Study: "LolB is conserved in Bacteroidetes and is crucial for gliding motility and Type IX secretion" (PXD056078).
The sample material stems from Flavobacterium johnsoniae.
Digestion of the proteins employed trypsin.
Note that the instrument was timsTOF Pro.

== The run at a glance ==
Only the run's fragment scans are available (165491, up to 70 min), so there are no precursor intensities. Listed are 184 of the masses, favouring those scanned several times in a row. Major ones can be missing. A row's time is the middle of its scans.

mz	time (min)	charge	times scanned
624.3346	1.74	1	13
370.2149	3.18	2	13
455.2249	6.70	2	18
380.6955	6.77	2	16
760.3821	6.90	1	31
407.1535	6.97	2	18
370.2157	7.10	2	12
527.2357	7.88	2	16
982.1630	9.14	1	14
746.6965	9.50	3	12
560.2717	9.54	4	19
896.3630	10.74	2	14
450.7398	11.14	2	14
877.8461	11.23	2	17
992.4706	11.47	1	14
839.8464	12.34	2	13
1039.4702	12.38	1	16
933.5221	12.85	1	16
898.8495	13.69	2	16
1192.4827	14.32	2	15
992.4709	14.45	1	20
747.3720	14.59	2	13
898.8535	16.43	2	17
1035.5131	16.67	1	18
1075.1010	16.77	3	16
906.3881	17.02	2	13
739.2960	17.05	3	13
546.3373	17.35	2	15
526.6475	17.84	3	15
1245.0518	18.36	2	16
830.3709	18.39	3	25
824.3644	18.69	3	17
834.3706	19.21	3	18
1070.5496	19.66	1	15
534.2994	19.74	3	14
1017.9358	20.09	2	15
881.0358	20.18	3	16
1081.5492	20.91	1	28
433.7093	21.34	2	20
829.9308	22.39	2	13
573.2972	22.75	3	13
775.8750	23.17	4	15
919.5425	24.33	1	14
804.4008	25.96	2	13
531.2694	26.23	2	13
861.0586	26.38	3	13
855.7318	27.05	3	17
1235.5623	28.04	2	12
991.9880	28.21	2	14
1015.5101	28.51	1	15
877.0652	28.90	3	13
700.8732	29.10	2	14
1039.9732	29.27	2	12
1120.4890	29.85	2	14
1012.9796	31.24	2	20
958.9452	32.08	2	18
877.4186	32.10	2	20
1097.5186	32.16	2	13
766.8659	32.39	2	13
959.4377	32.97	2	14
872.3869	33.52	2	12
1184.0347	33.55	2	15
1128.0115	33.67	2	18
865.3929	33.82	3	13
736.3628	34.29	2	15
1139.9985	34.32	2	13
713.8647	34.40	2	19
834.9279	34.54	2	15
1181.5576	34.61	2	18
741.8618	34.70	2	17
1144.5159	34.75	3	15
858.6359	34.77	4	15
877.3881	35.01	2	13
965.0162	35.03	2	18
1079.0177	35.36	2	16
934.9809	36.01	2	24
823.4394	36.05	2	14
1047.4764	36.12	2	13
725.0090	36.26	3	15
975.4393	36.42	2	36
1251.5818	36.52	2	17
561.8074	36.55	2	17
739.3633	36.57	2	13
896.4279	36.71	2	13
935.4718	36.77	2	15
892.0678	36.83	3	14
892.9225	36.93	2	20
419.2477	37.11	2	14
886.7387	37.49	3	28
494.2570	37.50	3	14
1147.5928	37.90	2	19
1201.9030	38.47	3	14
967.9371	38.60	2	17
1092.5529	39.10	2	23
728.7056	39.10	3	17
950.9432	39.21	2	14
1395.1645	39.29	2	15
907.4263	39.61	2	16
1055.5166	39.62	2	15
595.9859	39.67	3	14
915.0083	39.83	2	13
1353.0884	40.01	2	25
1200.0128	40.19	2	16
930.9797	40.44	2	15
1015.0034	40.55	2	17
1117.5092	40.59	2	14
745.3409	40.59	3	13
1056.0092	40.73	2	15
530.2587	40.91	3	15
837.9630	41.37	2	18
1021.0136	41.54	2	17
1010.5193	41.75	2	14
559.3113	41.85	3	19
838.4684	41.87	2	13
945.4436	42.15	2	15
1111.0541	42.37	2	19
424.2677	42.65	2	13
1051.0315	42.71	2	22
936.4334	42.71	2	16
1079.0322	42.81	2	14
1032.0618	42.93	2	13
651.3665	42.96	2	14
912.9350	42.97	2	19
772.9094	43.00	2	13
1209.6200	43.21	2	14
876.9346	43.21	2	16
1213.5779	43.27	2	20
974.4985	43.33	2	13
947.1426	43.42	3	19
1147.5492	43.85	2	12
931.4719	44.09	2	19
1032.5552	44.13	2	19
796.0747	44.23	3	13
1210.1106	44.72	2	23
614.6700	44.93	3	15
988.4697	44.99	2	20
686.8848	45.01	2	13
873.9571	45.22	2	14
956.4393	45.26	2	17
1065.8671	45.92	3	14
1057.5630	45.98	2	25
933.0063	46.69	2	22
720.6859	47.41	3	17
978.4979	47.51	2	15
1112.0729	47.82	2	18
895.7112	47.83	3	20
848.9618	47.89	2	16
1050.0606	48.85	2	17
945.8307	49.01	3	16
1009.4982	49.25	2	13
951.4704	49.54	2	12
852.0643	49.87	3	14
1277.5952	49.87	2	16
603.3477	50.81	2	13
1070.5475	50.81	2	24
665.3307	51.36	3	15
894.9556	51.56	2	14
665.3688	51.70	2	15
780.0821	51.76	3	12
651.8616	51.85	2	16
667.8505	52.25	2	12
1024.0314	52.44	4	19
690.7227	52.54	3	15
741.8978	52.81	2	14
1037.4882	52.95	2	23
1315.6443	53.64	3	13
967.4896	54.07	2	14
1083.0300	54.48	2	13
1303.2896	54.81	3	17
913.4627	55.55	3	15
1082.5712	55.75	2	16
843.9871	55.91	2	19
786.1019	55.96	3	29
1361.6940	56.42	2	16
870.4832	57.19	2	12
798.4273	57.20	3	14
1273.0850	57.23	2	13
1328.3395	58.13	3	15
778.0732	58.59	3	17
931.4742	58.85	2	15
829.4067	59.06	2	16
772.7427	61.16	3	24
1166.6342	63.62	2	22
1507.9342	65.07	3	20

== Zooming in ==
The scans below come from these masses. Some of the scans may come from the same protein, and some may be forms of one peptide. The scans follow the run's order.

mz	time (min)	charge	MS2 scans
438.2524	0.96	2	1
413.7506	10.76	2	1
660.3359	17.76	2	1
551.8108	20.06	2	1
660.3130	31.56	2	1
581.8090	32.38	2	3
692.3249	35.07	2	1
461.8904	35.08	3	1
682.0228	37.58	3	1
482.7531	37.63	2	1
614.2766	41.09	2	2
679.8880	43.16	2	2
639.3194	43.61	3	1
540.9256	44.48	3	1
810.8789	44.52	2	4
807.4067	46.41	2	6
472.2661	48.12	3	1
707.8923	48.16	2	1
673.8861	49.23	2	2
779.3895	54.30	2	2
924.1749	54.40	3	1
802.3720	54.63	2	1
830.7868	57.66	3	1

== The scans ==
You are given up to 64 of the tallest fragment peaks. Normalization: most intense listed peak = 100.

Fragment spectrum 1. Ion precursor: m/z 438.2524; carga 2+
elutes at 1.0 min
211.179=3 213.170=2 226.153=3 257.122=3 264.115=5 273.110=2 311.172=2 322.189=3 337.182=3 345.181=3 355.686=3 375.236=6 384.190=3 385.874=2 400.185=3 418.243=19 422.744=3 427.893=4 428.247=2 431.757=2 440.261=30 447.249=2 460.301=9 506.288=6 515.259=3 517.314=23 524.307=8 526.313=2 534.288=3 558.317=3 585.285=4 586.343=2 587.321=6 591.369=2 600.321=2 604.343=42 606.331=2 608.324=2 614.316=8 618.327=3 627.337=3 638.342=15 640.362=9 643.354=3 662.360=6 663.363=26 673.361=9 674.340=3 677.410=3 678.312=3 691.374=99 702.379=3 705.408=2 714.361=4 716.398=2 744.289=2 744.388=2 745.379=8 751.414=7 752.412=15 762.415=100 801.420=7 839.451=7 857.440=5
Peptide call: IASSVKDR - firm
Peak annotations:
211.179=3[unassigned] 213.170=2[unassigned] 226.153=3[unassigned] 257.122=3[unassigned] 264.115=5[unassigned] 273.110=2[unassigned] 311.172=2[unassigned] 322.189=3[unassigned] 337.182=3[y(6)-H2O^2] 345.181=3[int ASSV] 355.686=3[unassigned] 375.236=6[unassigned] 384.190=3[unassigned] 385.874=2[unassigned] 400.185=3[unassigned] 418.243=19[y(3)] 422.744=3[unassigned] 427.893=4[unassigned] 428.247=2[unassigned] 431.757=2[unassigned] 440.261=30[unassigned] 447.249=2[unassigned] 460.301=9[unassigned] 506.288=6[unassigned] 515.259=3[unassigned] 517.314=23[y(4)] 524.307=8[unassigned] 526.313=2[unassigned] 534.288=3[unassigned] 558.317=3[unassigned] 585.285=4[unassigned] 586.343=2[y(5)-H2O] 587.321=6[y(5)-NH3] 591.369=2[unassigned] 600.321=2[unassigned] 604.343=42[y(5)] 606.331=2[unassigned] 608.324=2[unassigned] 614.316=8[unassigned] 618.327=3[unassigned] 627.337=3[unassigned] 638.342=15[unassigned] 640.362=9[unassigned] 643.354=3[unassigned] 662.360=6[unassigned] 663.363=26[unassigned] 673.361=9[y(6)-H2O] 674.340=3[y(6)-NH3] 677.410=3[unassigned] 678.312=3[unassigned] 691.374=99[y(6)] 702.379=3[unassigned] 705.408=2[unassigned] 714.361=4[unassigned] 716.398=2[unassigned] 744.289=2[unassigned] 744.388=2[unassigned] 745.379=8[y(7)-NH3] 751.414=7[unassigned] 752.412=15[unassigned] 762.415=100[y(7)] 801.420=7[unassigned] 839.451=7[unassigned] 857.440=5[unassigned]

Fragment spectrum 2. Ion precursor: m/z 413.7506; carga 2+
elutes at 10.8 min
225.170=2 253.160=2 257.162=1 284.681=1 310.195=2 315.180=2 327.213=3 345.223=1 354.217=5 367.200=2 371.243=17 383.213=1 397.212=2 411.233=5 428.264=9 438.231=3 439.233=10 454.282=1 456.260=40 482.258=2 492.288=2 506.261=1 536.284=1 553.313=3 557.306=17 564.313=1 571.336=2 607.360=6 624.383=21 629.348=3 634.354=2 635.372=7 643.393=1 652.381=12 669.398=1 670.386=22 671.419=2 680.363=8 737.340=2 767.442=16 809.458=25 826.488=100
Peptide call: RIGEPVR - firm
Peak annotations:
225.170=2[unassigned] 253.160=2[unassigned] 257.162=1[y(2)-NH3] 284.681=1[unassigned] 310.195=2[b(3)-NH3] 315.180=2[unassigned] 327.213=3[b(3)] 345.223=1[unassigned] 354.217=5[y(3)-NH3] 367.200=2[unassigned] 371.243=17[y(3)] 383.213=1[unassigned] 397.212=2[int IGEP] 411.233=5[unassigned] 428.264=9[a(4)] 438.231=3[unassigned] 439.233=10[b(4)-NH3] 454.282=1[unassigned] 456.260=40[b(4)] 482.258=2[unassigned] 492.288=2[unassigned] 506.261=1[unassigned] 536.284=1[b(5)-NH3] 553.313=3[b(5)] 557.306=17[y(5)] 564.313=1[unassigned] 571.336=2[unassigned] 607.360=6[unassigned] 624.383=21[a(6)] 629.348=3[unassigned] 634.354=2[unassigned] 635.372=7[unassigned] 643.393=1[unassigned] 652.381=12[b(6)] 669.398=1[unassigned] 670.386=22[y(6)] 671.419=2[unassigned] 680.363=8[unassigned] 737.340=2[unassigned] 767.442=16[unassigned] 809.458=25[unassigned] 826.488=100[parent]

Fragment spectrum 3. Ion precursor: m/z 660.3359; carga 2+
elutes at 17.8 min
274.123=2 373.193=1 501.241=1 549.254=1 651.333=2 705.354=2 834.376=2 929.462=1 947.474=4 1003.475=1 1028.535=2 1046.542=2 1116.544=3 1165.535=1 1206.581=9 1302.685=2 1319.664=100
Peptide call: IC(+57.02)VIERSEEGK - fair; alternatively IC(+57.02)VIERTEDGK - speculative
The fragments do not clearly separate these candidates.
Peak annotations under the best match:
274.123=2[b(2)] 373.193=1[b(3)] 501.241=1[unassigned] 549.254=1[y(5)] 651.333=2[parent-H2O^2] 705.354=2[y(6)] 834.376=2[unassigned] 929.462=1[y(8)-H2O] 947.474=4[y(8)] 1003.475=1[unassigned] 1028.535=2[y(9)-H2O] 1046.542=2[y(9)] 1116.544=3[b(9)] 1165.535=1[unassigned] 1206.581=9[y(10)] 1302.685=2[unassigned] 1319.664=100[parent]

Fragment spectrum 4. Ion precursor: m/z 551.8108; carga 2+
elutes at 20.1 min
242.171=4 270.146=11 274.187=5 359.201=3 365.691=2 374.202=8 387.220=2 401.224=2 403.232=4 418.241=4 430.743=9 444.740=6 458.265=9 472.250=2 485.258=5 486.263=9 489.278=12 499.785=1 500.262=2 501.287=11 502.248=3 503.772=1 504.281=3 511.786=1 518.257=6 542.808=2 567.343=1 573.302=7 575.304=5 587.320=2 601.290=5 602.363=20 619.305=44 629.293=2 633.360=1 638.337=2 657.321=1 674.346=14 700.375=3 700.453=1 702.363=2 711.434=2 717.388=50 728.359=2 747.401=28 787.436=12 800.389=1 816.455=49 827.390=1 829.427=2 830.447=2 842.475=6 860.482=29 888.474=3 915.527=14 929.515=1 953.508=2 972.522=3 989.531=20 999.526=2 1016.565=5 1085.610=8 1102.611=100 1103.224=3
Peptide call: LELKTDEVR - firm
Peak annotations:
242.171=4[unassigned] 270.146=11[unassigned] 274.187=5[y(2)] 359.201=3[unassigned] 365.691=2[y(6)-NH3^2] 374.202=8[y(6)^2] 387.220=2[unassigned] 401.224=2[unassigned] 403.232=4[y(3)] 418.241=4[unassigned] 430.743=9[y(7)^2] 444.740=6[unassigned] 458.265=9[unassigned] 472.250=2[unassigned] 485.258=5[unassigned] 486.263=9[y(8)-H2O^2] 489.278=12[unassigned] 499.785=1[unassigned] 500.262=2[unassigned] 501.287=11[unassigned] 502.248=3[unassigned] 503.772=1[unassigned] 504.281=3[unassigned] 511.786=1[unassigned] 518.257=6[y(4)] 542.808=2[parent-H2O^2] 567.343=1[b(5)-H2O] 573.302=7[unassigned] 575.304=5[unassigned] 587.320=2[unassigned] 601.290=5[y(5)-H2O] 602.363=20[unassigned] 619.305=44[y(5)] 629.293=2[unassigned] 633.360=1[unassigned] 638.337=2[unassigned] 657.321=1[unassigned] 674.346=14[unassigned] 700.375=3[b(6)] 700.453=1[unassigned] 702.363=2[unassigned] 711.434=2[unassigned] 717.388=50[unassigned] 728.359=2[unassigned] 747.401=28[y(6)] 787.436=12[unassigned] 800.389=1[unassigned] 816.455=49[unassigned] 827.390=1[unassigned] 829.427=2[b(7)] 830.447=2[unassigned] 842.475=6[y(7)-H2O] 860.482=29[y(7)] 888.474=3[unassigned] 915.527=14[unassigned] 929.515=1[unassigned] 953.508=2[unassigned] 972.522=3[unassigned] 989.531=20[y(8)] 999.526=2[unassigned] 1016.565=5[unassigned] 1085.610=8[unassigned] 1102.611=100[parent] 1103.224=3[unassigned]
Probably co-isolated: STVVDIAKDR (2+, m/z 552.30): 387.22: b(4), 418.24: y(3), 489.28: y(4), 502.25: b(5), 602.36: y(5), 717.39: y(6), 816.46: y(7), 915.53: y(8)

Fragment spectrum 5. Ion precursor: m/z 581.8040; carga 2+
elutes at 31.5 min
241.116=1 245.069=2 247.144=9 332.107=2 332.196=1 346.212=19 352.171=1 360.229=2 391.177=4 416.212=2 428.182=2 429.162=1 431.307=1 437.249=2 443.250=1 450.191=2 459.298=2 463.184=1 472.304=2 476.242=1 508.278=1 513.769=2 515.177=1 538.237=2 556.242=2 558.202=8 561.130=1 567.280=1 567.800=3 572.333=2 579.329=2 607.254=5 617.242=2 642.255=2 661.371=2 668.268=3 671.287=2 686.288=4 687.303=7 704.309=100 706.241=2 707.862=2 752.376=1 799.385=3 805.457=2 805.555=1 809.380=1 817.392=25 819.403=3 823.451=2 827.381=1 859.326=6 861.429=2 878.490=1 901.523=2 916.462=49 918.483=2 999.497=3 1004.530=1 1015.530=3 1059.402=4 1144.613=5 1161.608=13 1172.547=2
Peptide call: FVVLPSEDEK - firm
Peak annotations:
241.116=1[unassigned] 245.069=2[unassigned] 247.144=9[b(2)] 332.107=2[int SED] 332.196=1[unassigned] 346.212=19[b(3)] 352.171=1[unassigned] 360.229=2[unassigned] 391.177=4[unassigned] 416.212=2[unassigned] 428.182=2[unassigned] 429.162=1[int PSED] 431.307=1[unassigned] 437.249=2[unassigned] 443.250=1[unassigned] 450.191=2[unassigned] 459.298=2[b(4)] 463.184=1[unassigned] 472.304=2[unassigned] 476.242=1[unassigned] 508.278=1[unassigned] 513.769=2[unassigned] 515.177=1[unassigned] 538.237=2[unassigned] 556.242=2[unassigned] 558.202=8[int PSEDE] 561.130=1[unassigned] 567.280=1[unassigned] 567.800=3[unassigned] 572.333=2[unassigned] 579.329=2[unassigned] 607.254=5[y(5)] 617.242=2[unassigned] 642.255=2[unassigned] 661.371=2[unassigned] 668.268=3[unassigned] 671.287=2[unassigned] 686.288=4[unassigned] 687.303=7[unassigned] 704.309=100[y(6)] 706.241=2[unassigned] 707.862=2[unassigned] 752.376=1[unassigned] 799.385=3[y(7)-H2O] 805.457=2[unassigned] 805.555=1[unassigned] 809.380=1[unassigned] 817.392=25[y(7)] 819.403=3[unassigned] 823.451=2[unassigned] 827.381=1[unassigned] 859.326=6[unassigned] 861.429=2[unassigned] 878.490=1[unassigned] 901.523=2[unassigned] 916.462=49[y(8)] 918.483=2[unassigned] 999.497=3[unassigned] 1004.530=1[unassigned] 1015.530=3[y(9)] 1059.402=4[unassigned] 1144.613=5[unassigned] 1161.608=13[unassigned] 1172.547=2[unassigned]

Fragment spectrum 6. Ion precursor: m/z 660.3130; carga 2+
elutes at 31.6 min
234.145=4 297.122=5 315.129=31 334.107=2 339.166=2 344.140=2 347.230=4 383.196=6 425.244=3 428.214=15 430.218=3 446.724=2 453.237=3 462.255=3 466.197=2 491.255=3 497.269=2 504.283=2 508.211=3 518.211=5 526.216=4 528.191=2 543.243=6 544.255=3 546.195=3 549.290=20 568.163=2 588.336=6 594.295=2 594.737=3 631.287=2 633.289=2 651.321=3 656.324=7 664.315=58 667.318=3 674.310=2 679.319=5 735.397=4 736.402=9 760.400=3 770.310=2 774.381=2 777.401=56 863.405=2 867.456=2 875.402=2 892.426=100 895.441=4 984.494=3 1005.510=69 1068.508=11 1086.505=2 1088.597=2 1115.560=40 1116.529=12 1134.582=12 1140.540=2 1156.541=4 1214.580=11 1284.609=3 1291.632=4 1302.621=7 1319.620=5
Peptide call: DAQLDIDSDLSK - good
Peak annotations:
234.145=4[y(2)] 297.122=5[b(3)-H2O] 315.129=31[b(3)] 334.107=2[unassigned] 339.166=2[unassigned] 344.140=2[unassigned] 347.230=4[y(3)] 383.196=6[unassigned] 425.244=3[unassigned] 428.214=15[b(4)] 430.218=3[unassigned] 446.724=2[y(8)^2] 453.237=3[unassigned] 462.255=3[y(4)] 466.197=2[unassigned] 491.255=3[unassigned] 497.269=2[unassigned] 504.283=2[unassigned] 508.211=3[unassigned] 518.211=5[unassigned] 526.216=4[b(5)-NH3] 528.191=2[unassigned] 543.243=6[b(5)] 544.255=3[unassigned] 546.195=3[unassigned] 549.290=20[y(5)] 568.163=2[unassigned] 588.336=6[unassigned] 594.295=2[y(11)-NH3^2] 594.737=3[unassigned] 631.287=2[unassigned] 633.289=2[unassigned] 651.321=3[parent-H2O^2] 656.324=7[b(6)] 664.315=58[y(6)] 667.318=3[unassigned] 674.310=2[unassigned] 679.319=5[unassigned] 735.397=4[unassigned] 736.402=9[unassigned] 760.400=3[unassigned] 770.310=2[unassigned] 774.381=2[unassigned] 777.401=56[y(7)] 863.405=2[unassigned] 867.456=2[unassigned] 875.402=2[y(8)-NH3] 892.426=100[y(8)] 895.441=4[unassigned] 984.494=3[unassigned] 1005.510=69[y(9)] 1068.508=11[unassigned] 1086.505=2[b(10)] 1088.597=2[unassigned] 1115.560=40[y(10)-H2O] 1116.529=12[y(10)-NH3] 1134.582=12[unassigned] 1140.540=2[unassigned] 1156.541=4[unassigned] 1214.580=11[unassigned] 1284.609=3[unassigned] 1291.632=4[unassigned] 1302.621=7[unassigned] 1319.620=5[unassigned]

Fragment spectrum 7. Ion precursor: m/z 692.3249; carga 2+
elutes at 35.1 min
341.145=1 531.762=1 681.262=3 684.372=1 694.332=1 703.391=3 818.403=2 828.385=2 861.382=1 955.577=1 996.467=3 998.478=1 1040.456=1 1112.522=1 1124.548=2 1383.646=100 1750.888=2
Peptide call: RDYMDFPNLGR - good
Peak annotations:
341.145=1[unassigned] 531.762=1[unassigned] 681.262=3[b(5)] 684.372=1[unassigned] 694.332=1[unassigned] 703.391=3[y(6)] 818.403=2[y(7)] 828.385=2[unassigned] 861.382=1[unassigned] 955.577=1[unassigned] 996.467=3[unassigned] 998.478=1[unassigned] 1040.456=1[unassigned] 1112.522=1[y(9)] 1124.548=2[unassigned] 1383.646=100[parent] 1750.888=2[unassigned]

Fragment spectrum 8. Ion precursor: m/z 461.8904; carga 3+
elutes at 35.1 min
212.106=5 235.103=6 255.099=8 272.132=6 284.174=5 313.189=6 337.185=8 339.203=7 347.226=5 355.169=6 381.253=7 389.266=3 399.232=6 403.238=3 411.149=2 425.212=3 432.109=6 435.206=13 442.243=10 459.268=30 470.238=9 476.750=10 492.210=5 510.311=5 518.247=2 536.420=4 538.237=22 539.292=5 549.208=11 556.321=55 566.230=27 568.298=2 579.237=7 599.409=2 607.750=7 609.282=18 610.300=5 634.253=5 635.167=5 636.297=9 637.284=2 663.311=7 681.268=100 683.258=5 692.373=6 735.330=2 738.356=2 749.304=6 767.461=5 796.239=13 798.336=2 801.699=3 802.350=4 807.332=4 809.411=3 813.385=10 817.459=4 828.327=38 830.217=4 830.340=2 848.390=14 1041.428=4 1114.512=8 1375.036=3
Peptide call: RDYMDFPNLGR - firm
Peak annotations:
212.106=5[unassigned] 235.103=6[unassigned] 255.099=8[unassigned] 272.132=6[b(2)] 284.174=5[unassigned] 313.189=6[unassigned] 337.185=8[unassigned] 339.203=7[unassigned] 347.226=5[unassigned] 355.169=6[unassigned] 381.253=7[unassigned] 389.266=3[unassigned] 399.232=6[unassigned] 403.238=3[unassigned] 411.149=2[unassigned] 425.212=3[unassigned] 432.109=6[unassigned] 435.206=13[b(3)] 442.243=10[y(4)-NH3] 459.268=30[y(4)] 470.238=9[unassigned] 476.750=10[unassigned] 492.210=5[unassigned] 510.311=5[unassigned] 518.247=2[unassigned] 536.420=4[unassigned] 538.237=22[unassigned] 539.292=5[y(5)-NH3] 549.208=11[b(4)-NH3] 556.321=55[y(5)] 566.230=27[b(4)] 568.298=2[unassigned] 579.237=7[unassigned] 599.409=2[unassigned] 607.750=7[unassigned] 609.282=18[unassigned] 610.300=5[unassigned] 634.253=5[unassigned] 635.167=5[unassigned] 636.297=9[unassigned] 637.284=2[unassigned] 663.311=7[unassigned] 681.268=100[b(5)] 683.258=5[unassigned] 692.373=6[unassigned] 735.330=2[unassigned] 738.356=2[unassigned] 749.304=6[unassigned] 767.461=5[unassigned] 796.239=13[unassigned] 798.336=2[unassigned] 801.699=3[unassigned] 802.350=4[unassigned] 807.332=4[unassigned] 809.411=3[unassigned] 813.385=10[unassigned] 817.459=4[unassigned] 828.327=38[b(6)] 830.217=4[unassigned] 830.340=2[unassigned] 848.390=14[unassigned] 1041.428=4[unassigned] 1114.512=8[unassigned] 1375.036=3[unassigned]

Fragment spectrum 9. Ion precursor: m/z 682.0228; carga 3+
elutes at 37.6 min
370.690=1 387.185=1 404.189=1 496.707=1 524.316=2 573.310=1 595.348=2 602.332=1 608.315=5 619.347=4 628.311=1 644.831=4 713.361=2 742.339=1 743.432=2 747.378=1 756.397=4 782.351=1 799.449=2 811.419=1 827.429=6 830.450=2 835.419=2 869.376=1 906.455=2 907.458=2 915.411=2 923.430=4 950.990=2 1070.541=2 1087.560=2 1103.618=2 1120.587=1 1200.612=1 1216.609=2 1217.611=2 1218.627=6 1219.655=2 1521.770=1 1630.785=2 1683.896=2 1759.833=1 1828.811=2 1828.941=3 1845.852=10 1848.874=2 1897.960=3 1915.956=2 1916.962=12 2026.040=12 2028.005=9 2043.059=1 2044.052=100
Peptide call: KDYLVHAPYQSFAYLTK - firm
Peak annotations:
370.690=1[unassigned] 387.185=1[unassigned] 404.189=1[unassigned] 496.707=1[unassigned] 524.316=2[y(4)] 573.310=1[unassigned] 595.348=2[y(5)] 602.332=1[unassigned] 608.315=5[b(10)^2] 619.347=4[b(5)] 628.311=1[unassigned] 644.831=4[y(11)^2] 713.361=2[y(12)^2] 742.339=1[unassigned] 743.432=2[unassigned] 747.378=1[unassigned] 756.397=4[b(6)] 782.351=1[unassigned] 799.449=2[a(7)] 811.419=1[y(7)-H2O] 827.429=6[b(7)] 830.450=2[unassigned] 835.419=2[unassigned] 869.376=1[unassigned] 906.455=2[unassigned] 907.458=2[b(8)-NH3] 915.411=2[unassigned] 923.430=4[unassigned] 950.990=2[unassigned] 1070.541=2[b(9)-NH3] 1087.560=2[b(9)] 1103.618=2[unassigned] 1120.587=1[y(9)] 1200.612=1[y(10)-NH3] 1216.609=2[unassigned] 1217.611=2[y(10)] 1218.627=6[unassigned] 1219.655=2[unassigned] 1521.770=1[unassigned] 1630.785=2[unassigned] 1683.896=2[unassigned] 1759.833=1[unassigned] 1828.811=2[unassigned] 1828.941=3[unassigned] 1845.852=10[unassigned] 1848.874=2[unassigned] 1897.960=3[b(16)] 1915.956=2[y(16)] 1916.962=12[unassigned] 2026.040=12[unassigned] 2028.005=9[unassigned] 2043.059=1[unassigned] 2044.052=100[parent]

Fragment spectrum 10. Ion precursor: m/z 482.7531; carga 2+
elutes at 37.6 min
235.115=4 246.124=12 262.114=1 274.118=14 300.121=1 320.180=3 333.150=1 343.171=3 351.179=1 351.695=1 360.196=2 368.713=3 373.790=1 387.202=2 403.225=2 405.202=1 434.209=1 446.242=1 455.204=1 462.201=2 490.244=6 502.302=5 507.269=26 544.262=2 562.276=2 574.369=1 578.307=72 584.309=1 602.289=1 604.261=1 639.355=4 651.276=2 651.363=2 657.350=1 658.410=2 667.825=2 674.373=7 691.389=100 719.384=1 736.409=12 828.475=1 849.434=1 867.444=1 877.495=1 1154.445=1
Peptide call: SWLAFNAR - firm
Peak annotations:
235.115=4[unassigned] 246.124=12[a(2)] 262.114=1[unassigned] 274.118=14[b(2)] 300.121=1[unassigned] 320.180=3[unassigned] 333.150=1[unassigned] 343.171=3[y(3)-NH3] 351.179=1[unassigned] 351.695=1[unassigned] 360.196=2[y(3)] 368.713=3[unassigned] 373.790=1[unassigned] 387.202=2[b(3)] 403.225=2[unassigned] 405.202=1[unassigned] 434.209=1[unassigned] 446.242=1[int LAFN] 455.204=1[unassigned] 462.201=2[unassigned] 490.244=6[y(4)-NH3] 502.302=5[unassigned] 507.269=26[y(4)] 544.262=2[unassigned] 562.276=2[unassigned] 574.369=1[unassigned] 578.307=72[y(5)] 584.309=1[unassigned] 602.289=1[unassigned] 604.261=1[unassigned] 639.355=4[unassigned] 651.276=2[unassigned] 651.363=2[unassigned] 657.350=1[unassigned] 658.410=2[unassigned] 667.825=2[unassigned] 674.373=7[y(6)-NH3] 691.389=100[y(6)] 719.384=1[unassigned] 736.409=12[unassigned] 828.475=1[unassigned] 849.434=1[unassigned] 867.444=1[unassigned] 877.495=1[unassigned] 1154.445=1[unassigned]

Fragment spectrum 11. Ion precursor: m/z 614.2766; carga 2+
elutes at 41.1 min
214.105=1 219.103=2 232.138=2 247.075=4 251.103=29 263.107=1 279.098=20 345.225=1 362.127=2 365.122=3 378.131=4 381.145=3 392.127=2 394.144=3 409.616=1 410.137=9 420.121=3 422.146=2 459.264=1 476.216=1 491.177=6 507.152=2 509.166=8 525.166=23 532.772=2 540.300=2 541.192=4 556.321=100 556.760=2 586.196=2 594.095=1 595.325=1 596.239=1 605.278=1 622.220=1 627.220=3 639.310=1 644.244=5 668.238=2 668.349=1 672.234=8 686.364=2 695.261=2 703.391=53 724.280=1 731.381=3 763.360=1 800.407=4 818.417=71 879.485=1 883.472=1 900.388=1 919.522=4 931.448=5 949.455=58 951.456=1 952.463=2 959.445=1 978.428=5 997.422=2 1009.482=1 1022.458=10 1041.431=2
Compared with scan 7, this peptide measures about 156.10 Da lighter. Recurring here: that scan's y(6) and y(7). Moved by the same mass: that scan's b(5) to 525.17 (b(4) here).
Peptide call: DYMDFPNLGR - firm
Peak annotations:
214.105=1[unassigned] 219.103=2[unassigned] 232.138=2[y(2)] 247.075=4[int MD] 251.103=29[a(2)] 263.107=1[unassigned] 279.098=20[b(2)] 345.225=1[y(3)] 362.127=2[unassigned] 365.122=3[unassigned] 378.131=4[unassigned] 381.145=3[unassigned] 392.127=2[b(3)-H2O] 394.144=3[int MDF] 409.616=1[unassigned] 410.137=9[b(3)] 420.121=3[unassigned] 422.146=2[unassigned] 459.264=1[y(4)] 476.216=1[unassigned] 491.177=6[unassigned] 507.152=2[b(4)-H2O] 509.166=8[unassigned] 525.166=23[b(4)] 532.772=2[unassigned] 540.300=2[unassigned] 541.192=4[unassigned] 556.321=100[y(5)] 556.760=2[y(9)^2] 586.196=2[unassigned] 594.095=1[unassigned] 595.325=1[unassigned] 596.239=1[unassigned] 605.278=1[parent-H2O^2] 622.220=1[unassigned] 627.220=3[unassigned] 639.310=1[unassigned] 644.244=5[a(5)] 668.238=2[unassigned] 668.349=1[unassigned] 672.234=8[b(5)] 686.364=2[y(6)-NH3] 695.261=2[unassigned] 703.391=53[y(6)] 724.280=1[unassigned] 731.381=3[unassigned] 763.360=1[unassigned] 800.407=4[y(7)-H2O] 818.417=71[y(7)] 879.485=1[unassigned] 883.472=1[unassigned] 900.388=1[unassigned] 919.522=4[unassigned] 931.448=5[y(8)-H2O] 949.455=58[y(8)] 951.456=1[unassigned] 952.463=2[unassigned] 959.445=1[unassigned] 978.428=5[unassigned] 997.422=2[unassigned] 1009.482=1[unassigned] 1022.458=10[unassigned] 1041.431=2[unassigned]

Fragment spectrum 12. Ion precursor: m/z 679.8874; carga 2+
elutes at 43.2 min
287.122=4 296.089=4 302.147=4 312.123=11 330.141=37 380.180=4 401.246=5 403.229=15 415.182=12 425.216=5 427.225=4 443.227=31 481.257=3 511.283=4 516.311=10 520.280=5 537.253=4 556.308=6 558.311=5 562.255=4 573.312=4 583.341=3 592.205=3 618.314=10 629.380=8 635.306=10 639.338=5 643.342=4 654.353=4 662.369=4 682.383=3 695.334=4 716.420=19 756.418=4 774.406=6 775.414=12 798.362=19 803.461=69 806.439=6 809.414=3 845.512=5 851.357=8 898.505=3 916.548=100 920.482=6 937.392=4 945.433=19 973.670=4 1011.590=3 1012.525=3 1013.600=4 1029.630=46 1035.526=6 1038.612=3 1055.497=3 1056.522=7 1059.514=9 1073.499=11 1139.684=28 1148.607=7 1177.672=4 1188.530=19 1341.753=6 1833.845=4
Peptide call: NSQIISSLINAAK - firm
Peak annotations:
287.122=4[unassigned] 296.089=4[unassigned] 302.147=4[a(3)] 312.123=11[unassigned] 330.141=37[b(3)] 380.180=4[unassigned] 401.246=5[unassigned] 403.229=15[y(4)] 415.182=12[unassigned] 425.216=5[b(4)-H2O] 427.225=4[unassigned] 443.227=31[b(4)] 481.257=3[unassigned] 511.283=4[unassigned] 516.311=10[y(5)] 520.280=5[unassigned] 537.253=4[unassigned] 556.308=6[b(5)] 558.311=5[unassigned] 562.255=4[unassigned] 573.312=4[unassigned] 583.341=3[unassigned] 592.205=3[unassigned] 618.314=10[unassigned] 629.380=8[unassigned] 635.306=10[unassigned] 639.338=5[unassigned] 643.342=4[b(6)] 654.353=4[unassigned] 662.369=4[unassigned] 682.383=3[unassigned] 695.334=4[unassigned] 716.420=19[y(7)] 756.418=4[unassigned] 774.406=6[unassigned] 775.414=12[unassigned] 798.362=19[unassigned] 803.461=69[y(8)] 806.439=6[unassigned] 809.414=3[unassigned] 845.512=5[unassigned] 851.357=8[unassigned] 898.505=3[unassigned] 916.548=100[y(9)] 920.482=6[unassigned] 937.392=4[unassigned] 945.433=19[unassigned] 973.670=4[unassigned] 1011.590=3[unassigned] 1012.525=3[unassigned] 1013.600=4[unassigned] 1029.630=46[y(10)] 1035.526=6[unassigned] 1038.612=3[unassigned] 1055.497=3[unassigned] 1056.522=7[unassigned] 1059.514=9[unassigned] 1073.499=11[unassigned] 1139.684=28[y(11)-H2O] 1148.607=7[unassigned] 1177.672=4[unassigned] 1188.530=19[unassigned] 1341.753=6[unassigned] 1833.845=4[unassigned]

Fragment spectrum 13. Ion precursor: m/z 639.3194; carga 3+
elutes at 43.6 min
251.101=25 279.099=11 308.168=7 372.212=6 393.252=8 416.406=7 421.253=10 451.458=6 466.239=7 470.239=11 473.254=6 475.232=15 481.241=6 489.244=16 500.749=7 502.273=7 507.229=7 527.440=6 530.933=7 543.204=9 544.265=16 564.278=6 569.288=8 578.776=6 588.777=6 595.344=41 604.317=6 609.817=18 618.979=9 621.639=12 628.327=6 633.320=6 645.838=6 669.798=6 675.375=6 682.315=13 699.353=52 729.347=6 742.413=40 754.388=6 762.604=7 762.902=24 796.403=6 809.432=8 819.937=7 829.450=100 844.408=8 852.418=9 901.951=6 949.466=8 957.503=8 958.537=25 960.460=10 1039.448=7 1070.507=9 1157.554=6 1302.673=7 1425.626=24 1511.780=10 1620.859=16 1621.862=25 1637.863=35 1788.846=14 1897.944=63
Peptide call: DYLVHAPYQSFAYLTK - good
Peak annotations:
251.101=25[a(2)] 279.099=11[b(2)] 308.168=7[unassigned] 372.212=6[unassigned] 393.252=8[unassigned] 416.406=7[unassigned] 421.253=10[unassigned] 451.458=6[unassigned] 466.239=7[unassigned] 470.239=11[unassigned] 473.254=6[unassigned] 475.232=15[unassigned] 481.241=6[unassigned] 489.244=16[unassigned] 500.749=7[unassigned] 502.273=7[unassigned] 507.229=7[unassigned] 527.440=6[unassigned] 530.933=7[unassigned] 543.204=9[unassigned] 544.265=16[b(9)^2] 564.278=6[unassigned] 569.288=8[unassigned] 578.776=6[b(10)-H2O^2] 588.777=6[unassigned] 595.344=41[y(5)] 604.317=6[unassigned] 609.817=18[unassigned] 618.979=9[unassigned] 621.639=12[unassigned] 628.327=6[unassigned] 633.320=6[parent-H2O^3] 645.838=6[unassigned] 669.798=6[unassigned] 675.375=6[unassigned] 682.315=13[unassigned] 699.353=52[b(6)] 729.347=6[unassigned] 742.413=40[y(6)] 754.388=6[y(13)-NH3^2] 762.604=7[unassigned] 762.902=24[y(13)^2] 796.403=6[b(7)] 809.432=8[unassigned] 819.937=7[unassigned] 829.450=100[y(7)] 844.408=8[unassigned] 852.418=9[unassigned] 901.951=6[unassigned] 949.466=8[unassigned] 957.503=8[y(8)] 958.537=25[unassigned] 960.460=10[unassigned] 1039.448=7[unassigned] 1070.507=9[b(9)-NH3] 1157.554=6[unassigned] 1302.673=7[unassigned] 1425.626=24[unassigned] 1511.780=10[unassigned] 1620.859=16[y(14)-NH3] 1621.862=25[y(14)-NH3 13C] 1637.863=35[y(14)] 1788.846=14[unassigned] 1897.944=63[unassigned]

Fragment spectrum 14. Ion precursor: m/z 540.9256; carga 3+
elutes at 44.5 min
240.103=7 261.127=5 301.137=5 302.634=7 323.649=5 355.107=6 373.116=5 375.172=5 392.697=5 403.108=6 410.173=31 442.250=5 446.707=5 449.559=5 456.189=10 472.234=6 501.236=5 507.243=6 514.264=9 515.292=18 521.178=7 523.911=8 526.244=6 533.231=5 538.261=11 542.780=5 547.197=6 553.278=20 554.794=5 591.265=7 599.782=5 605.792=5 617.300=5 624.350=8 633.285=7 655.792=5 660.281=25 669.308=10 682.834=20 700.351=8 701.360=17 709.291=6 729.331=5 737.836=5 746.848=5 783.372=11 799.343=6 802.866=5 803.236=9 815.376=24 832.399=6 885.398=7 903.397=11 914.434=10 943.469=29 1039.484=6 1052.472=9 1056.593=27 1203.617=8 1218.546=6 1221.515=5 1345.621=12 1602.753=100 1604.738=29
Peptide call: QEC(+57.02)FLKDFFMQK - firm
Peak annotations:
240.103=7[unassigned] 261.127=5[unassigned] 301.137=5[unassigned] 302.634=7[unassigned] 323.649=5[unassigned] 355.107=6[unassigned] 373.116=5[unassigned] 375.172=5[unassigned] 392.697=5[unassigned] 403.108=6[unassigned] 410.173=31[int DFF] 442.250=5[unassigned] 446.707=5[unassigned] 449.559=5[unassigned] 456.189=10[unassigned] 472.234=6[y(7)^2] 501.236=5[unassigned] 507.243=6[unassigned] 514.264=9[unassigned] 515.292=18[unassigned] 521.178=7[unassigned] 523.911=8[unassigned] 526.244=6[unassigned] 533.231=5[unassigned] 538.261=11[int KDFF] 542.780=5[unassigned] 547.197=6[b(4)-H2O] 553.278=20[y(4)] 554.794=5[unassigned] 591.265=7[unassigned] 599.782=5[unassigned] 605.792=5[unassigned] 617.300=5[unassigned] 624.350=8[unassigned] 633.285=7[unassigned] 655.792=5[unassigned] 660.281=25[b(5)-H2O] 669.308=10[unassigned] 682.834=20[unassigned] 700.351=8[y(5)] 701.360=17[unassigned] 709.291=6[unassigned] 729.331=5[unassigned] 737.836=5[b(11)^2] 746.848=5[y(11)^2] 783.372=11[unassigned] 799.343=6[unassigned] 802.866=5[unassigned] 803.236=9[unassigned] 815.376=24[y(6)] 832.399=6[unassigned] 885.398=7[unassigned] 903.397=11[b(7)-H2O] 914.434=10[unassigned] 943.469=29[y(7)] 1039.484=6[unassigned] 1052.472=9[unassigned] 1056.593=27[unassigned] 1203.617=8[y(9)] 1218.546=6[unassigned] 1221.515=5[unassigned] 1345.621=12[y(10)-H2O] 1602.753=100[unassigned] 1604.738=29[unassigned]

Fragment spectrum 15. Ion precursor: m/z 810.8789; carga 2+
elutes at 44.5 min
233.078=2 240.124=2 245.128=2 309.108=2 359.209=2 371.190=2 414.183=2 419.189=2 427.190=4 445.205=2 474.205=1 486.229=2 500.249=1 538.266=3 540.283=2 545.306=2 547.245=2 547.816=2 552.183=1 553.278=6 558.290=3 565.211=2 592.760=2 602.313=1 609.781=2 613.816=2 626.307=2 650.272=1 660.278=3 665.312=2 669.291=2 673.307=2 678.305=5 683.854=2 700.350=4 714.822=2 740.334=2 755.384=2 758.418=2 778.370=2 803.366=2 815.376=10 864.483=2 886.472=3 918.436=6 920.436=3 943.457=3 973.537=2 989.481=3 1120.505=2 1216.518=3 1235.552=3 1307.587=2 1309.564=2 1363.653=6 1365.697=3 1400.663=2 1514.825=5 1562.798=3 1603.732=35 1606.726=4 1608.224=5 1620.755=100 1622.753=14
Same neutral mass as scan 14, at another charge and at about the same time. Recurring here: that scan's y(4), y(5), y(6) and y(7).
Peptide call: QEC(+57.02)FLKDFFMQK - good
Peak annotations:
233.078=2[unassigned] 240.124=2[unassigned] 245.128=2[unassigned] 309.108=2[unassigned] 359.209=2[unassigned] 371.190=2[unassigned] 414.183=2[unassigned] 419.189=2[unassigned] 427.190=4[unassigned] 445.205=2[unassigned] 474.205=1[unassigned] 486.229=2[unassigned] 500.249=1[unassigned] 538.266=3[unassigned] 540.283=2[unassigned] 545.306=2[unassigned] 547.245=2[unassigned] 547.816=2[unassigned] 552.183=1[unassigned] 553.278=6[y(4)] 558.290=3[unassigned] 565.211=2[b(4)] 592.760=2[unassigned] 602.313=1[y(9)^2] 609.781=2[unassigned] 613.816=2[unassigned] 626.307=2[unassigned] 650.272=1[unassigned] 660.278=3[b(5)-H2O] 665.312=2[unassigned] 669.291=2[unassigned] 673.307=2[unassigned] 678.305=5[b(5)] 683.854=2[unassigned] 700.350=4[y(5)] 714.822=2[unassigned] 740.334=2[unassigned] 755.384=2[unassigned] 758.418=2[unassigned] 778.370=2[unassigned] 803.366=2[unassigned] 815.376=10[y(6)] 864.483=2[unassigned] 886.472=3[unassigned] 918.436=6[unassigned] 920.436=3[unassigned] 943.457=3[y(7)] 973.537=2[unassigned] 989.481=3[unassigned] 1120.505=2[unassigned] 1216.518=3[unassigned] 1235.552=3[unassigned] 1307.587=2[unassigned] 1309.564=2[unassigned] 1363.653=6[y(10)] 1365.697=3[unassigned] 1400.663=2[unassigned] 1514.825=5[unassigned] 1562.798=3[unassigned] 1603.732=35[unassigned] 1606.726=4[unassigned] 1608.224=5[unassigned] 1620.755=100[parent] 1622.753=14[unassigned]

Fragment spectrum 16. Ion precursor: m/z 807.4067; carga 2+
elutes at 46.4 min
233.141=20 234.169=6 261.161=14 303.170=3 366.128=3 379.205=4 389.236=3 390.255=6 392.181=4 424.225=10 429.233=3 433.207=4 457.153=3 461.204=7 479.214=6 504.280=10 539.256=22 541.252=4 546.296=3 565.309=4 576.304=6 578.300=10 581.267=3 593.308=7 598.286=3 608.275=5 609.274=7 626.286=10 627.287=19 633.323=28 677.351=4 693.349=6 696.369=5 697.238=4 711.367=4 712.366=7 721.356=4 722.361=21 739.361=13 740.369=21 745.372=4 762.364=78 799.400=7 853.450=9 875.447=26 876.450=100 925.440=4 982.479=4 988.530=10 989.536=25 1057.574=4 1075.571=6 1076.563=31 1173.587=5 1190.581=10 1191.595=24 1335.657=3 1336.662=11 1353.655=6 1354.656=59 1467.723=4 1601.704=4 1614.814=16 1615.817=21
Peptide call: FIYDSLIEEDTLR - firm
Peak annotations:
233.141=20[unassigned] 234.169=6[unassigned] 261.161=14[b(2)] 303.170=3[unassigned] 366.128=3[int YDS] 379.205=4[unassigned] 389.236=3[unassigned] 390.255=6[unassigned] 392.181=4[int IYD] 424.225=10[b(3)] 429.233=3[int DSLI] 433.207=4[unassigned] 457.153=3[unassigned] 461.204=7[unassigned] 479.214=6[int IYDS] 504.280=10[y(4)] 539.256=22[b(4)] 541.252=4[unassigned] 546.296=3[unassigned] 565.309=4[unassigned] 576.304=6[unassigned] 578.300=10[unassigned] 581.267=3[unassigned] 593.308=7[unassigned] 598.286=3[a(5)] 608.275=5[b(5)-H2O] 609.274=7[unassigned] 626.286=10[b(5)] 627.287=19[unassigned] 633.323=28[y(5)] 677.351=4[unassigned] 693.349=6[unassigned] 696.369=5[unassigned] 697.238=4[unassigned] 711.367=4[unassigned] 712.366=7[unassigned] 721.356=4[b(6)-H2O] 722.361=21[unassigned] 739.361=13[b(6)] 740.369=21[unassigned] 745.372=4[unassigned] 762.364=78[y(6)] 799.400=7[unassigned] 853.450=9[unassigned] 875.447=26[y(7)] 876.450=100[unassigned] 925.440=4[unassigned] 982.479=4[unassigned] 988.530=10[y(8)] 989.536=25[unassigned] 1057.574=4[unassigned] 1075.571=6[y(9)] 1076.563=31[unassigned] 1173.587=5[unassigned] 1190.581=10[y(10)] 1191.595=24[unassigned] 1335.657=3[y(11)-H2O] 1336.662=11[unassigned] 1353.655=6[y(11)] 1354.656=59[unassigned] 1467.723=4[unassigned] 1601.704=4[unassigned] 1614.814=16[unassigned] 1615.817=21[unassigned]

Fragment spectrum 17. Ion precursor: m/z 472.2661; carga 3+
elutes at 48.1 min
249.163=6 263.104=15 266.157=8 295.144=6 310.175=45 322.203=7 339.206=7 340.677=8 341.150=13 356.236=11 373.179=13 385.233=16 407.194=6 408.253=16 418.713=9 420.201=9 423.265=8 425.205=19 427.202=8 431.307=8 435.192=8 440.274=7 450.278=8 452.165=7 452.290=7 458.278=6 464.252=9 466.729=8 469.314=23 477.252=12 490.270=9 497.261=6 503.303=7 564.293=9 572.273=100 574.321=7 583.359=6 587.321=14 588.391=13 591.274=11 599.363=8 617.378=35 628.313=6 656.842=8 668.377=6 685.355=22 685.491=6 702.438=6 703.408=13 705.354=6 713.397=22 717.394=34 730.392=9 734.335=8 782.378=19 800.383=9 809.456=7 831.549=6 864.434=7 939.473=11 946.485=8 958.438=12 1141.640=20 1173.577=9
Peptide call: LKNIFNIFDYK - firm
Peak annotations:
249.163=6[unassigned] 263.104=15[unassigned] 266.157=8[unassigned] 295.144=6[unassigned] 310.175=45[y(2)] 322.203=7[unassigned] 339.206=7[b(3)-NH3] 340.677=8[unassigned] 341.150=13[unassigned] 356.236=11[b(3)] 373.179=13[unassigned] 385.233=16[unassigned] 407.194=6[y(3)-H2O] 408.253=16[unassigned] 418.713=9[unassigned] 420.201=9[unassigned] 423.265=8[unassigned] 425.205=19[y(3)] 427.202=8[unassigned] 431.307=8[unassigned] 435.192=8[unassigned] 440.274=7[unassigned] 450.278=8[unassigned] 452.165=7[unassigned] 452.290=7[b(4)-NH3] 458.278=6[unassigned] 464.252=9[unassigned] 466.729=8[unassigned] 469.314=23[b(4)] 477.252=12[unassigned] 490.270=9[unassigned] 497.261=6[unassigned] 503.303=7[unassigned] 564.293=9[unassigned] 572.273=100[y(4)] 574.321=7[unassigned] 583.359=6[unassigned] 587.321=14[unassigned] 588.391=13[unassigned] 591.274=11[unassigned] 599.363=8[b(5)-NH3] 617.378=35[unassigned] 628.313=6[unassigned] 656.842=8[unassigned] 668.377=6[unassigned] 685.355=22[y(5)] 685.491=6[unassigned] 702.438=6[unassigned] 703.408=13[unassigned] 705.354=6[unassigned] 713.397=22[b(6)-NH3] 717.394=34[unassigned] 730.392=9[unassigned] 734.335=8[unassigned] 782.378=19[y(6)-NH3] 800.383=9[unassigned] 809.456=7[unassigned] 831.549=6[unassigned] 864.434=7[unassigned] 939.473=11[unassigned] 946.485=8[y(7)] 958.438=12[unassigned] 1141.640=20[unassigned] 1173.577=9[y(9)]

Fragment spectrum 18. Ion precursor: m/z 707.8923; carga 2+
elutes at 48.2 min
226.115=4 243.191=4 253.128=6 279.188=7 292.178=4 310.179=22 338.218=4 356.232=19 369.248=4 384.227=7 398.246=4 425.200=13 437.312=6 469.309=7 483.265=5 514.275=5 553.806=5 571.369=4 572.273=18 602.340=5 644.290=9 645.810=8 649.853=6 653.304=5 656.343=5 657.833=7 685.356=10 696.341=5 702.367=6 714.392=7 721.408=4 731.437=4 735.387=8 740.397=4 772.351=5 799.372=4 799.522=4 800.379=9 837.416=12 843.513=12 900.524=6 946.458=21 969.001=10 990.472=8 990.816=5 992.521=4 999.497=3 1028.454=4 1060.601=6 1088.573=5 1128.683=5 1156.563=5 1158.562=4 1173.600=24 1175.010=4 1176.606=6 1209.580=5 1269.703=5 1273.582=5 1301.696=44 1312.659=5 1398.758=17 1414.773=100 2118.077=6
The same neutral mass as scan 17, at another charge and at about the same time. Shared peaks include scan 17's b(3), b(4), y(2), y(3), y(4), y(5) and y(9).
Peptide call: LKNIFNIFDYK - firm
Peak annotations:
226.115=4[unassigned] 243.191=4[unassigned] 253.128=6[unassigned] 279.188=7[unassigned] 292.178=4[unassigned] 310.179=22[y(2)] 338.218=4[b(3)-H2O] 356.232=19[b(3)] 369.248=4[unassigned] 384.227=7[unassigned] 398.246=4[unassigned] 425.200=13[y(3)] 437.312=6[unassigned] 469.309=7[b(4)] 483.265=5[unassigned] 514.275=5[unassigned] 553.806=5[unassigned] 571.369=4[unassigned] 572.273=18[y(4)] 602.340=5[unassigned] 644.290=9[unassigned] 645.810=8[unassigned] 649.853=6[unassigned] 653.304=5[unassigned] 656.343=5[unassigned] 657.833=7[unassigned] 685.356=10[y(5)] 696.341=5[unassigned] 702.367=6[unassigned] 714.392=7[unassigned] 721.408=4[unassigned] 731.437=4[unassigned] 735.387=8[unassigned] 740.397=4[unassigned] 772.351=5[unassigned] 799.372=4[unassigned] 799.522=4[unassigned] 800.379=9[unassigned] 837.416=12[unassigned] 843.513=12[b(7)] 900.524=6[unassigned] 946.458=21[y(7)] 969.001=10[unassigned] 990.472=8[unassigned] 990.816=5[unassigned] 992.521=4[unassigned] 999.497=3[unassigned] 1028.454=4[unassigned] 1060.601=6[unassigned] 1088.573=5[b(9)-NH3] 1128.683=5[unassigned] 1156.563=5[y(9)-NH3] 1158.562=4[unassigned] 1173.600=24[y(9)] 1175.010=4[unassigned] 1176.606=6[unassigned] 1209.580=5[unassigned] 1269.703=5[unassigned] 1273.582=5[unassigned] 1301.696=44[y(10)] 1312.659=5[unassigned] 1398.758=17[unassigned] 1414.773=100[parent] 2118.077=6[unassigned]

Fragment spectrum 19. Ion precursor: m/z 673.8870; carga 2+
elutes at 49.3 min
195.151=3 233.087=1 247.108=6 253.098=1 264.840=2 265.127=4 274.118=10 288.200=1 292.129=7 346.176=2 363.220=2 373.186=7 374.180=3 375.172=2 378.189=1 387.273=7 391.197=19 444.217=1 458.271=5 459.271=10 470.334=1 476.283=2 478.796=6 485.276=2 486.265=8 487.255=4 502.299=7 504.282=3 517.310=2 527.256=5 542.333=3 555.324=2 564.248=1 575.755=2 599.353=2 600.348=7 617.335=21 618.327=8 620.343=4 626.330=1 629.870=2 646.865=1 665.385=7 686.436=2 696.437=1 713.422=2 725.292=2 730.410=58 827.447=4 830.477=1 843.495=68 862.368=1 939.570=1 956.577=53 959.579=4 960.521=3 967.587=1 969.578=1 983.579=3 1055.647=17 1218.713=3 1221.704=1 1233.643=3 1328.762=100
Peptide call: QYVILIDDVIR - firm
Peak annotations:
195.151=3[unassigned] 233.087=1[unassigned] 247.108=6[unassigned] 253.098=1[unassigned] 264.840=2[unassigned] 265.127=4[unassigned] 274.118=10[b(2)-H2O] 288.200=1[y(2)] 292.129=7[b(2)] 346.176=2[unassigned] 363.220=2[unassigned] 373.186=7[b(3)-H2O] 374.180=3[unassigned] 375.172=2[unassigned] 378.189=1[unassigned] 387.273=7[y(3)] 391.197=19[b(3)] 444.217=1[unassigned] 458.271=5[unassigned] 459.271=10[unassigned] 470.334=1[unassigned] 476.283=2[unassigned] 478.796=6[y(8)^2] 485.276=2[y(4)-NH3] 486.265=8[b(4)-H2O] 487.255=4[b(4)-NH3] 502.299=7[y(4)] 504.282=3[b(4)] 517.310=2[unassigned] 527.256=5[unassigned] 542.333=3[unassigned] 555.324=2[unassigned] 564.248=1[unassigned] 575.755=2[unassigned] 599.353=2[b(5)-H2O] 600.348=7[b(5)-NH3] 617.335=21[unassigned] 618.327=8[unassigned] 620.343=4[unassigned] 626.330=1[unassigned] 629.870=2[unassigned] 646.865=1[unassigned] 665.385=7[unassigned] 686.436=2[unassigned] 696.437=1[unassigned] 713.422=2[b(6)-NH3] 725.292=2[unassigned] 730.410=58[y(6)] 827.447=4[unassigned] 830.477=1[unassigned] 843.495=68[y(7)] 862.368=1[unassigned] 939.570=1[unassigned] 956.577=53[y(8)] 959.579=4[unassigned] 960.521=3[unassigned] 967.587=1[unassigned] 969.578=1[unassigned] 983.579=3[unassigned] 1055.647=17[y(9)] 1218.713=3[y(10)] 1221.704=1[unassigned] 1233.643=3[unassigned] 1328.762=100[unassigned]

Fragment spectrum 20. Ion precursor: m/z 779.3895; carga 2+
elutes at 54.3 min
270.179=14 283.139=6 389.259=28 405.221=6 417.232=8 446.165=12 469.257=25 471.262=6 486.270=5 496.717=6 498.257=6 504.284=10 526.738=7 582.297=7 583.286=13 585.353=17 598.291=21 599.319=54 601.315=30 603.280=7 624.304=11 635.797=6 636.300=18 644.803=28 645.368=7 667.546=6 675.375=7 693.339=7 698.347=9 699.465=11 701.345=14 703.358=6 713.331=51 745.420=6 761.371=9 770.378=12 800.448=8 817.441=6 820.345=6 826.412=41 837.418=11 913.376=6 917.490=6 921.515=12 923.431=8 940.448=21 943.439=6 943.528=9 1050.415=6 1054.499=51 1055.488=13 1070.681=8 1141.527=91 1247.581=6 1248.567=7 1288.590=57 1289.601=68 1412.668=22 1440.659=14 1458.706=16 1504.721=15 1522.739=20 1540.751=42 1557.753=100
Peptide call: VGIFSNNLDEFFR - firm
Peak annotations:
270.179=14[b(3)] 283.139=6[unassigned] 389.259=28[unassigned] 405.221=6[unassigned] 417.232=8[unassigned] 446.165=12[unassigned] 469.257=25[y(3)] 471.262=6[unassigned] 486.270=5[b(5)-H2O] 496.717=6[unassigned] 498.257=6[unassigned] 504.284=10[b(5)] 526.738=7[unassigned] 582.297=7[unassigned] 583.286=13[unassigned] 585.353=17[unassigned] 598.291=21[y(4)] 599.319=54[unassigned] 601.315=30[unassigned] 603.280=7[unassigned] 624.304=11[unassigned] 635.797=6[y(10)-H2O^2] 636.300=18[unassigned] 644.803=28[y(10)^2] 645.368=7[unassigned] 667.546=6[unassigned] 675.375=7[unassigned] 693.339=7[unassigned] 698.347=9[unassigned] 699.465=11[unassigned] 701.345=14[y(11)^2] 703.358=6[unassigned] 713.331=51[y(5)] 745.420=6[unassigned] 761.371=9[unassigned] 770.378=12[parent-H2O^2] 800.448=8[unassigned] 817.441=6[unassigned] 820.345=6[unassigned] 826.412=41[y(6)] 837.418=11[unassigned] 913.376=6[unassigned] 917.490=6[unassigned] 921.515=12[unassigned] 923.431=8[y(7)-NH3] 940.448=21[y(7)] 943.439=6[unassigned] 943.528=9[unassigned] 1050.415=6[unassigned] 1054.499=51[y(8)] 1055.488=13[unassigned] 1070.681=8[unassigned] 1141.527=91[y(9)] 1247.581=6[unassigned] 1248.567=7[unassigned] 1288.590=57[y(10)] 1289.601=68[y(10) 13C] 1412.668=22[unassigned] 1440.659=14[unassigned] 1458.706=16[y(12)] 1504.721=15[unassigned] 1522.739=20[unassigned] 1540.751=42[unassigned] 1557.753=100[unassigned]

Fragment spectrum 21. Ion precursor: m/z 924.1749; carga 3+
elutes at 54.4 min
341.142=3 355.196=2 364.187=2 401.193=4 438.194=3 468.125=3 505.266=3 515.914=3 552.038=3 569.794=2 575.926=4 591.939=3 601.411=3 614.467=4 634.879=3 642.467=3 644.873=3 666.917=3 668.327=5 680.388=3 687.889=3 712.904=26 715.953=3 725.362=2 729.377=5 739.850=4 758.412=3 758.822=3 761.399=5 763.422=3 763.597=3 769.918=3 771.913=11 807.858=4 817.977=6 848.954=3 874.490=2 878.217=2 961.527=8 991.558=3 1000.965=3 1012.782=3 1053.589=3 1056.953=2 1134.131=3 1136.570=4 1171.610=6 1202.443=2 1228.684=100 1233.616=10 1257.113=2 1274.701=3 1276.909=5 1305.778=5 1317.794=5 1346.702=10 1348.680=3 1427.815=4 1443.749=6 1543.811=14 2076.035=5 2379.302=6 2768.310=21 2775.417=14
Peptide call: YDLLYKPNEPLPVPGLSLDGSILEK - firm
Peak annotations:
341.142=3[unassigned] 355.196=2[int PGLS] 364.187=2[a(3)] 401.193=4[unassigned] 438.194=3[unassigned] 468.125=3[unassigned] 505.266=3[b(4)] 515.914=3[unassigned] 552.038=3[unassigned] 569.794=2[unassigned] 575.926=4[unassigned] 591.939=3[unassigned] 601.411=3[unassigned] 614.467=4[unassigned] 634.879=3[unassigned] 642.467=3[unassigned] 644.873=3[unassigned] 666.917=3[unassigned] 668.327=5[b(5)] 680.388=3[unassigned] 687.889=3[unassigned] 712.904=26[y(14)^2] 715.953=3[unassigned] 725.362=2[unassigned] 729.377=5[unassigned] 739.850=4[unassigned] 758.412=3[unassigned] 758.822=3[unassigned] 761.399=5[y(7)] 763.422=3[unassigned] 763.597=3[unassigned] 769.918=3[unassigned] 771.913=11[b(13)^2] 807.858=4[unassigned] 817.977=6[y(16)^2] 848.954=3[b(15)^2] 874.490=2[y(8)] 878.217=2[unassigned] 961.527=8[y(9)] 991.558=3[unassigned] 1000.965=3[unassigned] 1012.782=3[unassigned] 1053.589=3[unassigned] 1056.953=2[unassigned] 1134.131=3[unassigned] 1136.570=4[b(9)] 1171.610=6[unassigned] 1202.443=2[unassigned] 1228.684=100[y(12)] 1233.616=10[b(10)] 1257.113=2[unassigned] 1274.701=3[unassigned] 1276.909=5[unassigned] 1305.778=5[unassigned] 1317.794=5[unassigned] 1346.702=10[b(11)] 1348.680=3[unassigned] 1427.815=4[unassigned] 1443.749=6[b(12)] 1543.811=14[unassigned] 2076.035=5[unassigned] 2379.302=6[y(22)] 2768.310=21[unassigned] 2775.417=14[unassigned]

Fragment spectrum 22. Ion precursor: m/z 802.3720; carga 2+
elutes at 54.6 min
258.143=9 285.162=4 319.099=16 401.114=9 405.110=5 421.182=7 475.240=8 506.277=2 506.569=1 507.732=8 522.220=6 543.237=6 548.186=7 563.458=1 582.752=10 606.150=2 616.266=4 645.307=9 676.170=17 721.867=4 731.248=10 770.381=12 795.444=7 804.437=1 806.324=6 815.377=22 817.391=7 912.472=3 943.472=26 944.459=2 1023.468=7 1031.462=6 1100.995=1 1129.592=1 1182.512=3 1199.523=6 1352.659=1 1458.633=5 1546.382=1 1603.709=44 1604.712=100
Against scan 15, this peptide measures about 17.01 Da lighter. Shared peaks include scan 15's y(6) and y(7). Shifted by that mass: scan 15's b(4) to 548.19.
Peptide call: (-17.03)-QEC(+57.02)FLKDFFMQK - good
Peak annotations:
258.143=9[y(2)-NH3] 285.162=4[unassigned] 319.099=16[unassigned] 401.114=9[b(3)] 405.110=5[unassigned] 421.182=7[unassigned] 475.240=8[unassigned] 506.277=2[unassigned] 506.569=1[unassigned] 507.732=8[unassigned] 522.220=6[unassigned] 543.237=6[unassigned] 548.186=7[b(4)] 563.458=1[unassigned] 582.752=10[unassigned] 606.150=2[unassigned] 616.266=4[unassigned] 645.307=9[unassigned] 676.170=17[unassigned] 721.867=4[unassigned] 731.248=10[unassigned] 770.381=12[unassigned] 795.444=7[unassigned] 804.437=1[unassigned] 806.324=6[unassigned] 815.377=22[y(6)] 817.391=7[unassigned] 912.472=3[unassigned] 943.472=26[y(7)] 944.459=2[unassigned] 1023.468=7[unassigned] 1031.462=6[unassigned] 1100.995=1[unassigned] 1129.592=1[unassigned] 1182.512=3[unassigned] 1199.523=6[unassigned] 1352.659=1[unassigned] 1458.633=5[unassigned] 1546.382=1[unassigned] 1603.709=44[unassigned] 1604.712=100[unassigned]

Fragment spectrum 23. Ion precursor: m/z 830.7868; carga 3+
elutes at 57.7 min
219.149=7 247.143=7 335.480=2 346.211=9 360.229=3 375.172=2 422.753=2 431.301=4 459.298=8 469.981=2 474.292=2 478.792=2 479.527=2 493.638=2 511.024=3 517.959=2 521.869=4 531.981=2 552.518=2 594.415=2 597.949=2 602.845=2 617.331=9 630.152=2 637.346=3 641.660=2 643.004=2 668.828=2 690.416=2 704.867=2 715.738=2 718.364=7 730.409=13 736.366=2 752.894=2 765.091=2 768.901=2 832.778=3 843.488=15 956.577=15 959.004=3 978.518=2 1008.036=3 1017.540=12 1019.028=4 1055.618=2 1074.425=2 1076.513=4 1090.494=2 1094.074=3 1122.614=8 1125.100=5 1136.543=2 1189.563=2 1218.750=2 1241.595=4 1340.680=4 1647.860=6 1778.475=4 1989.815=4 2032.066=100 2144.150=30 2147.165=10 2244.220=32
Compared with scan 19, the neutral mass is about 1143.58 Da heavier. Shared peaks include scan 19's y(6), y(7), y(8) and y(8)^2. Shifted by that mass: that scan's b(4) to 1647.86 (b(14) here).
Peptide call: FVVLPSEDEKQYVILIDDVIR - good
Peak annotations:
219.149=7[a(2)] 247.143=7[b(2)] 335.480=2[unassigned] 346.211=9[b(3)] 360.229=3[unassigned] 375.172=2[unassigned] 422.753=2[unassigned] 431.301=4[a(4)] 459.298=8[b(4)] 469.981=2[unassigned] 474.292=2[unassigned] 478.792=2[y(8)^2] 479.527=2[unassigned] 493.638=2[unassigned] 511.024=3[unassigned] 517.959=2[unassigned] 521.869=4[unassigned] 531.981=2[unassigned] 552.518=2[unassigned] 594.415=2[unassigned] 597.949=2[unassigned] 602.845=2[unassigned] 617.331=9[y(5)] 630.152=2[unassigned] 637.346=3[unassigned] 641.660=2[unassigned] 643.004=2[unassigned] 668.828=2[unassigned] 690.416=2[unassigned] 704.867=2[unassigned] 715.738=2[unassigned] 718.364=7[b(12)^2] 730.409=13[y(6)] 736.366=2[unassigned] 752.894=2[unassigned] 765.091=2[unassigned] 768.901=2[unassigned] 832.778=3[unassigned] 843.488=15[y(7)] 956.577=15[y(8)] 959.004=3[y(16)-H2O^2] 978.518=2[unassigned] 1008.036=3[y(17)-NH3^2] 1017.540=12[unassigned] 1019.028=4[unassigned] 1055.618=2[unassigned] 1074.425=2[unassigned] 1076.513=4[unassigned] 1090.494=2[unassigned] 1094.074=3[unassigned] 1122.614=8[y(19)^2] 1125.100=5[unassigned] 1136.543=2[unassigned] 1189.563=2[unassigned] 1218.750=2[unassigned] 1241.595=4[unassigned] 1340.680=4[unassigned] 1647.860=6[b(14)] 1778.475=4[unassigned] 1989.815=4[unassigned] 2032.066=100[y(17)] 2144.150=30[unassigned] 2147.165=10[unassigned] 2244.220=32[y(19)]

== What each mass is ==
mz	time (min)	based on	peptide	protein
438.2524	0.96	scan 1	IASSVKDR	ppk
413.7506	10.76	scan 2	RIGEPVR	ppk
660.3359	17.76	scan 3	IC(+57.02)VIERSEEGK (uncertain)	-
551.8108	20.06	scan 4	LELKTDEVR	ppk
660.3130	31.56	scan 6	DAQLDIDSDLSK	ppk
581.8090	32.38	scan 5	FVVLPSEDEK	ppk
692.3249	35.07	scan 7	RDYMDFPNLGR	ppk
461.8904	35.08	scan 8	RDYMDFPNLGR	ppk
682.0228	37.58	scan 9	KDYLVHAPYQSFAYLTK	ppk
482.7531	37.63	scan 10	SWLAFNAR	ppk
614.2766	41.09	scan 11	DYMDFPNLGR	ppk
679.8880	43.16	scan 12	NSQIISSLINAAK	ppk
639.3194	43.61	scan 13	DYLVHAPYQSFAYLTK	ppk
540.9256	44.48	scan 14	QEC(+57.02)FLKDFFMQK	ppk
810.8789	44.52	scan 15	QEC(+57.02)FLKDFFMQK	ppk
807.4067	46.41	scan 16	FIYDSLIEEDTLR	ppk
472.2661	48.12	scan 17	LKNIFNIFDYK	ppk
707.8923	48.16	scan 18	LKNIFNIFDYK	ppk
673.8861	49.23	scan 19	QYVILIDDVIR	ppk
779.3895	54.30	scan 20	VGIFSNNLDEFFR	ppk
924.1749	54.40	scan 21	YDLLYKPNEPLPVPGLSLDGSILEK	ppk
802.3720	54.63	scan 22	(-17.03)-QEC(+57.02)FLKDFFMQK	ppk
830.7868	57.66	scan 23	FVVLPSEDEKQYVILIDDVIR	ppk

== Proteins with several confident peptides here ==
- Scans 1, 2, 4, 5, 6, 7, 8, 9, 10, 11, 12, 13, 14, 15, 16, 17, 18, 19, 20, 21, 22 and 23: 18 peptides of Polyphosphate kinase (ppk, A0A1M5IBI1). These scans cover residues 12-19, 38-50, 121-132, 162-170, 183-203, 206-216, 228-239, 245-272, 296-331, 335-351 and 375-387 of its 692 residues.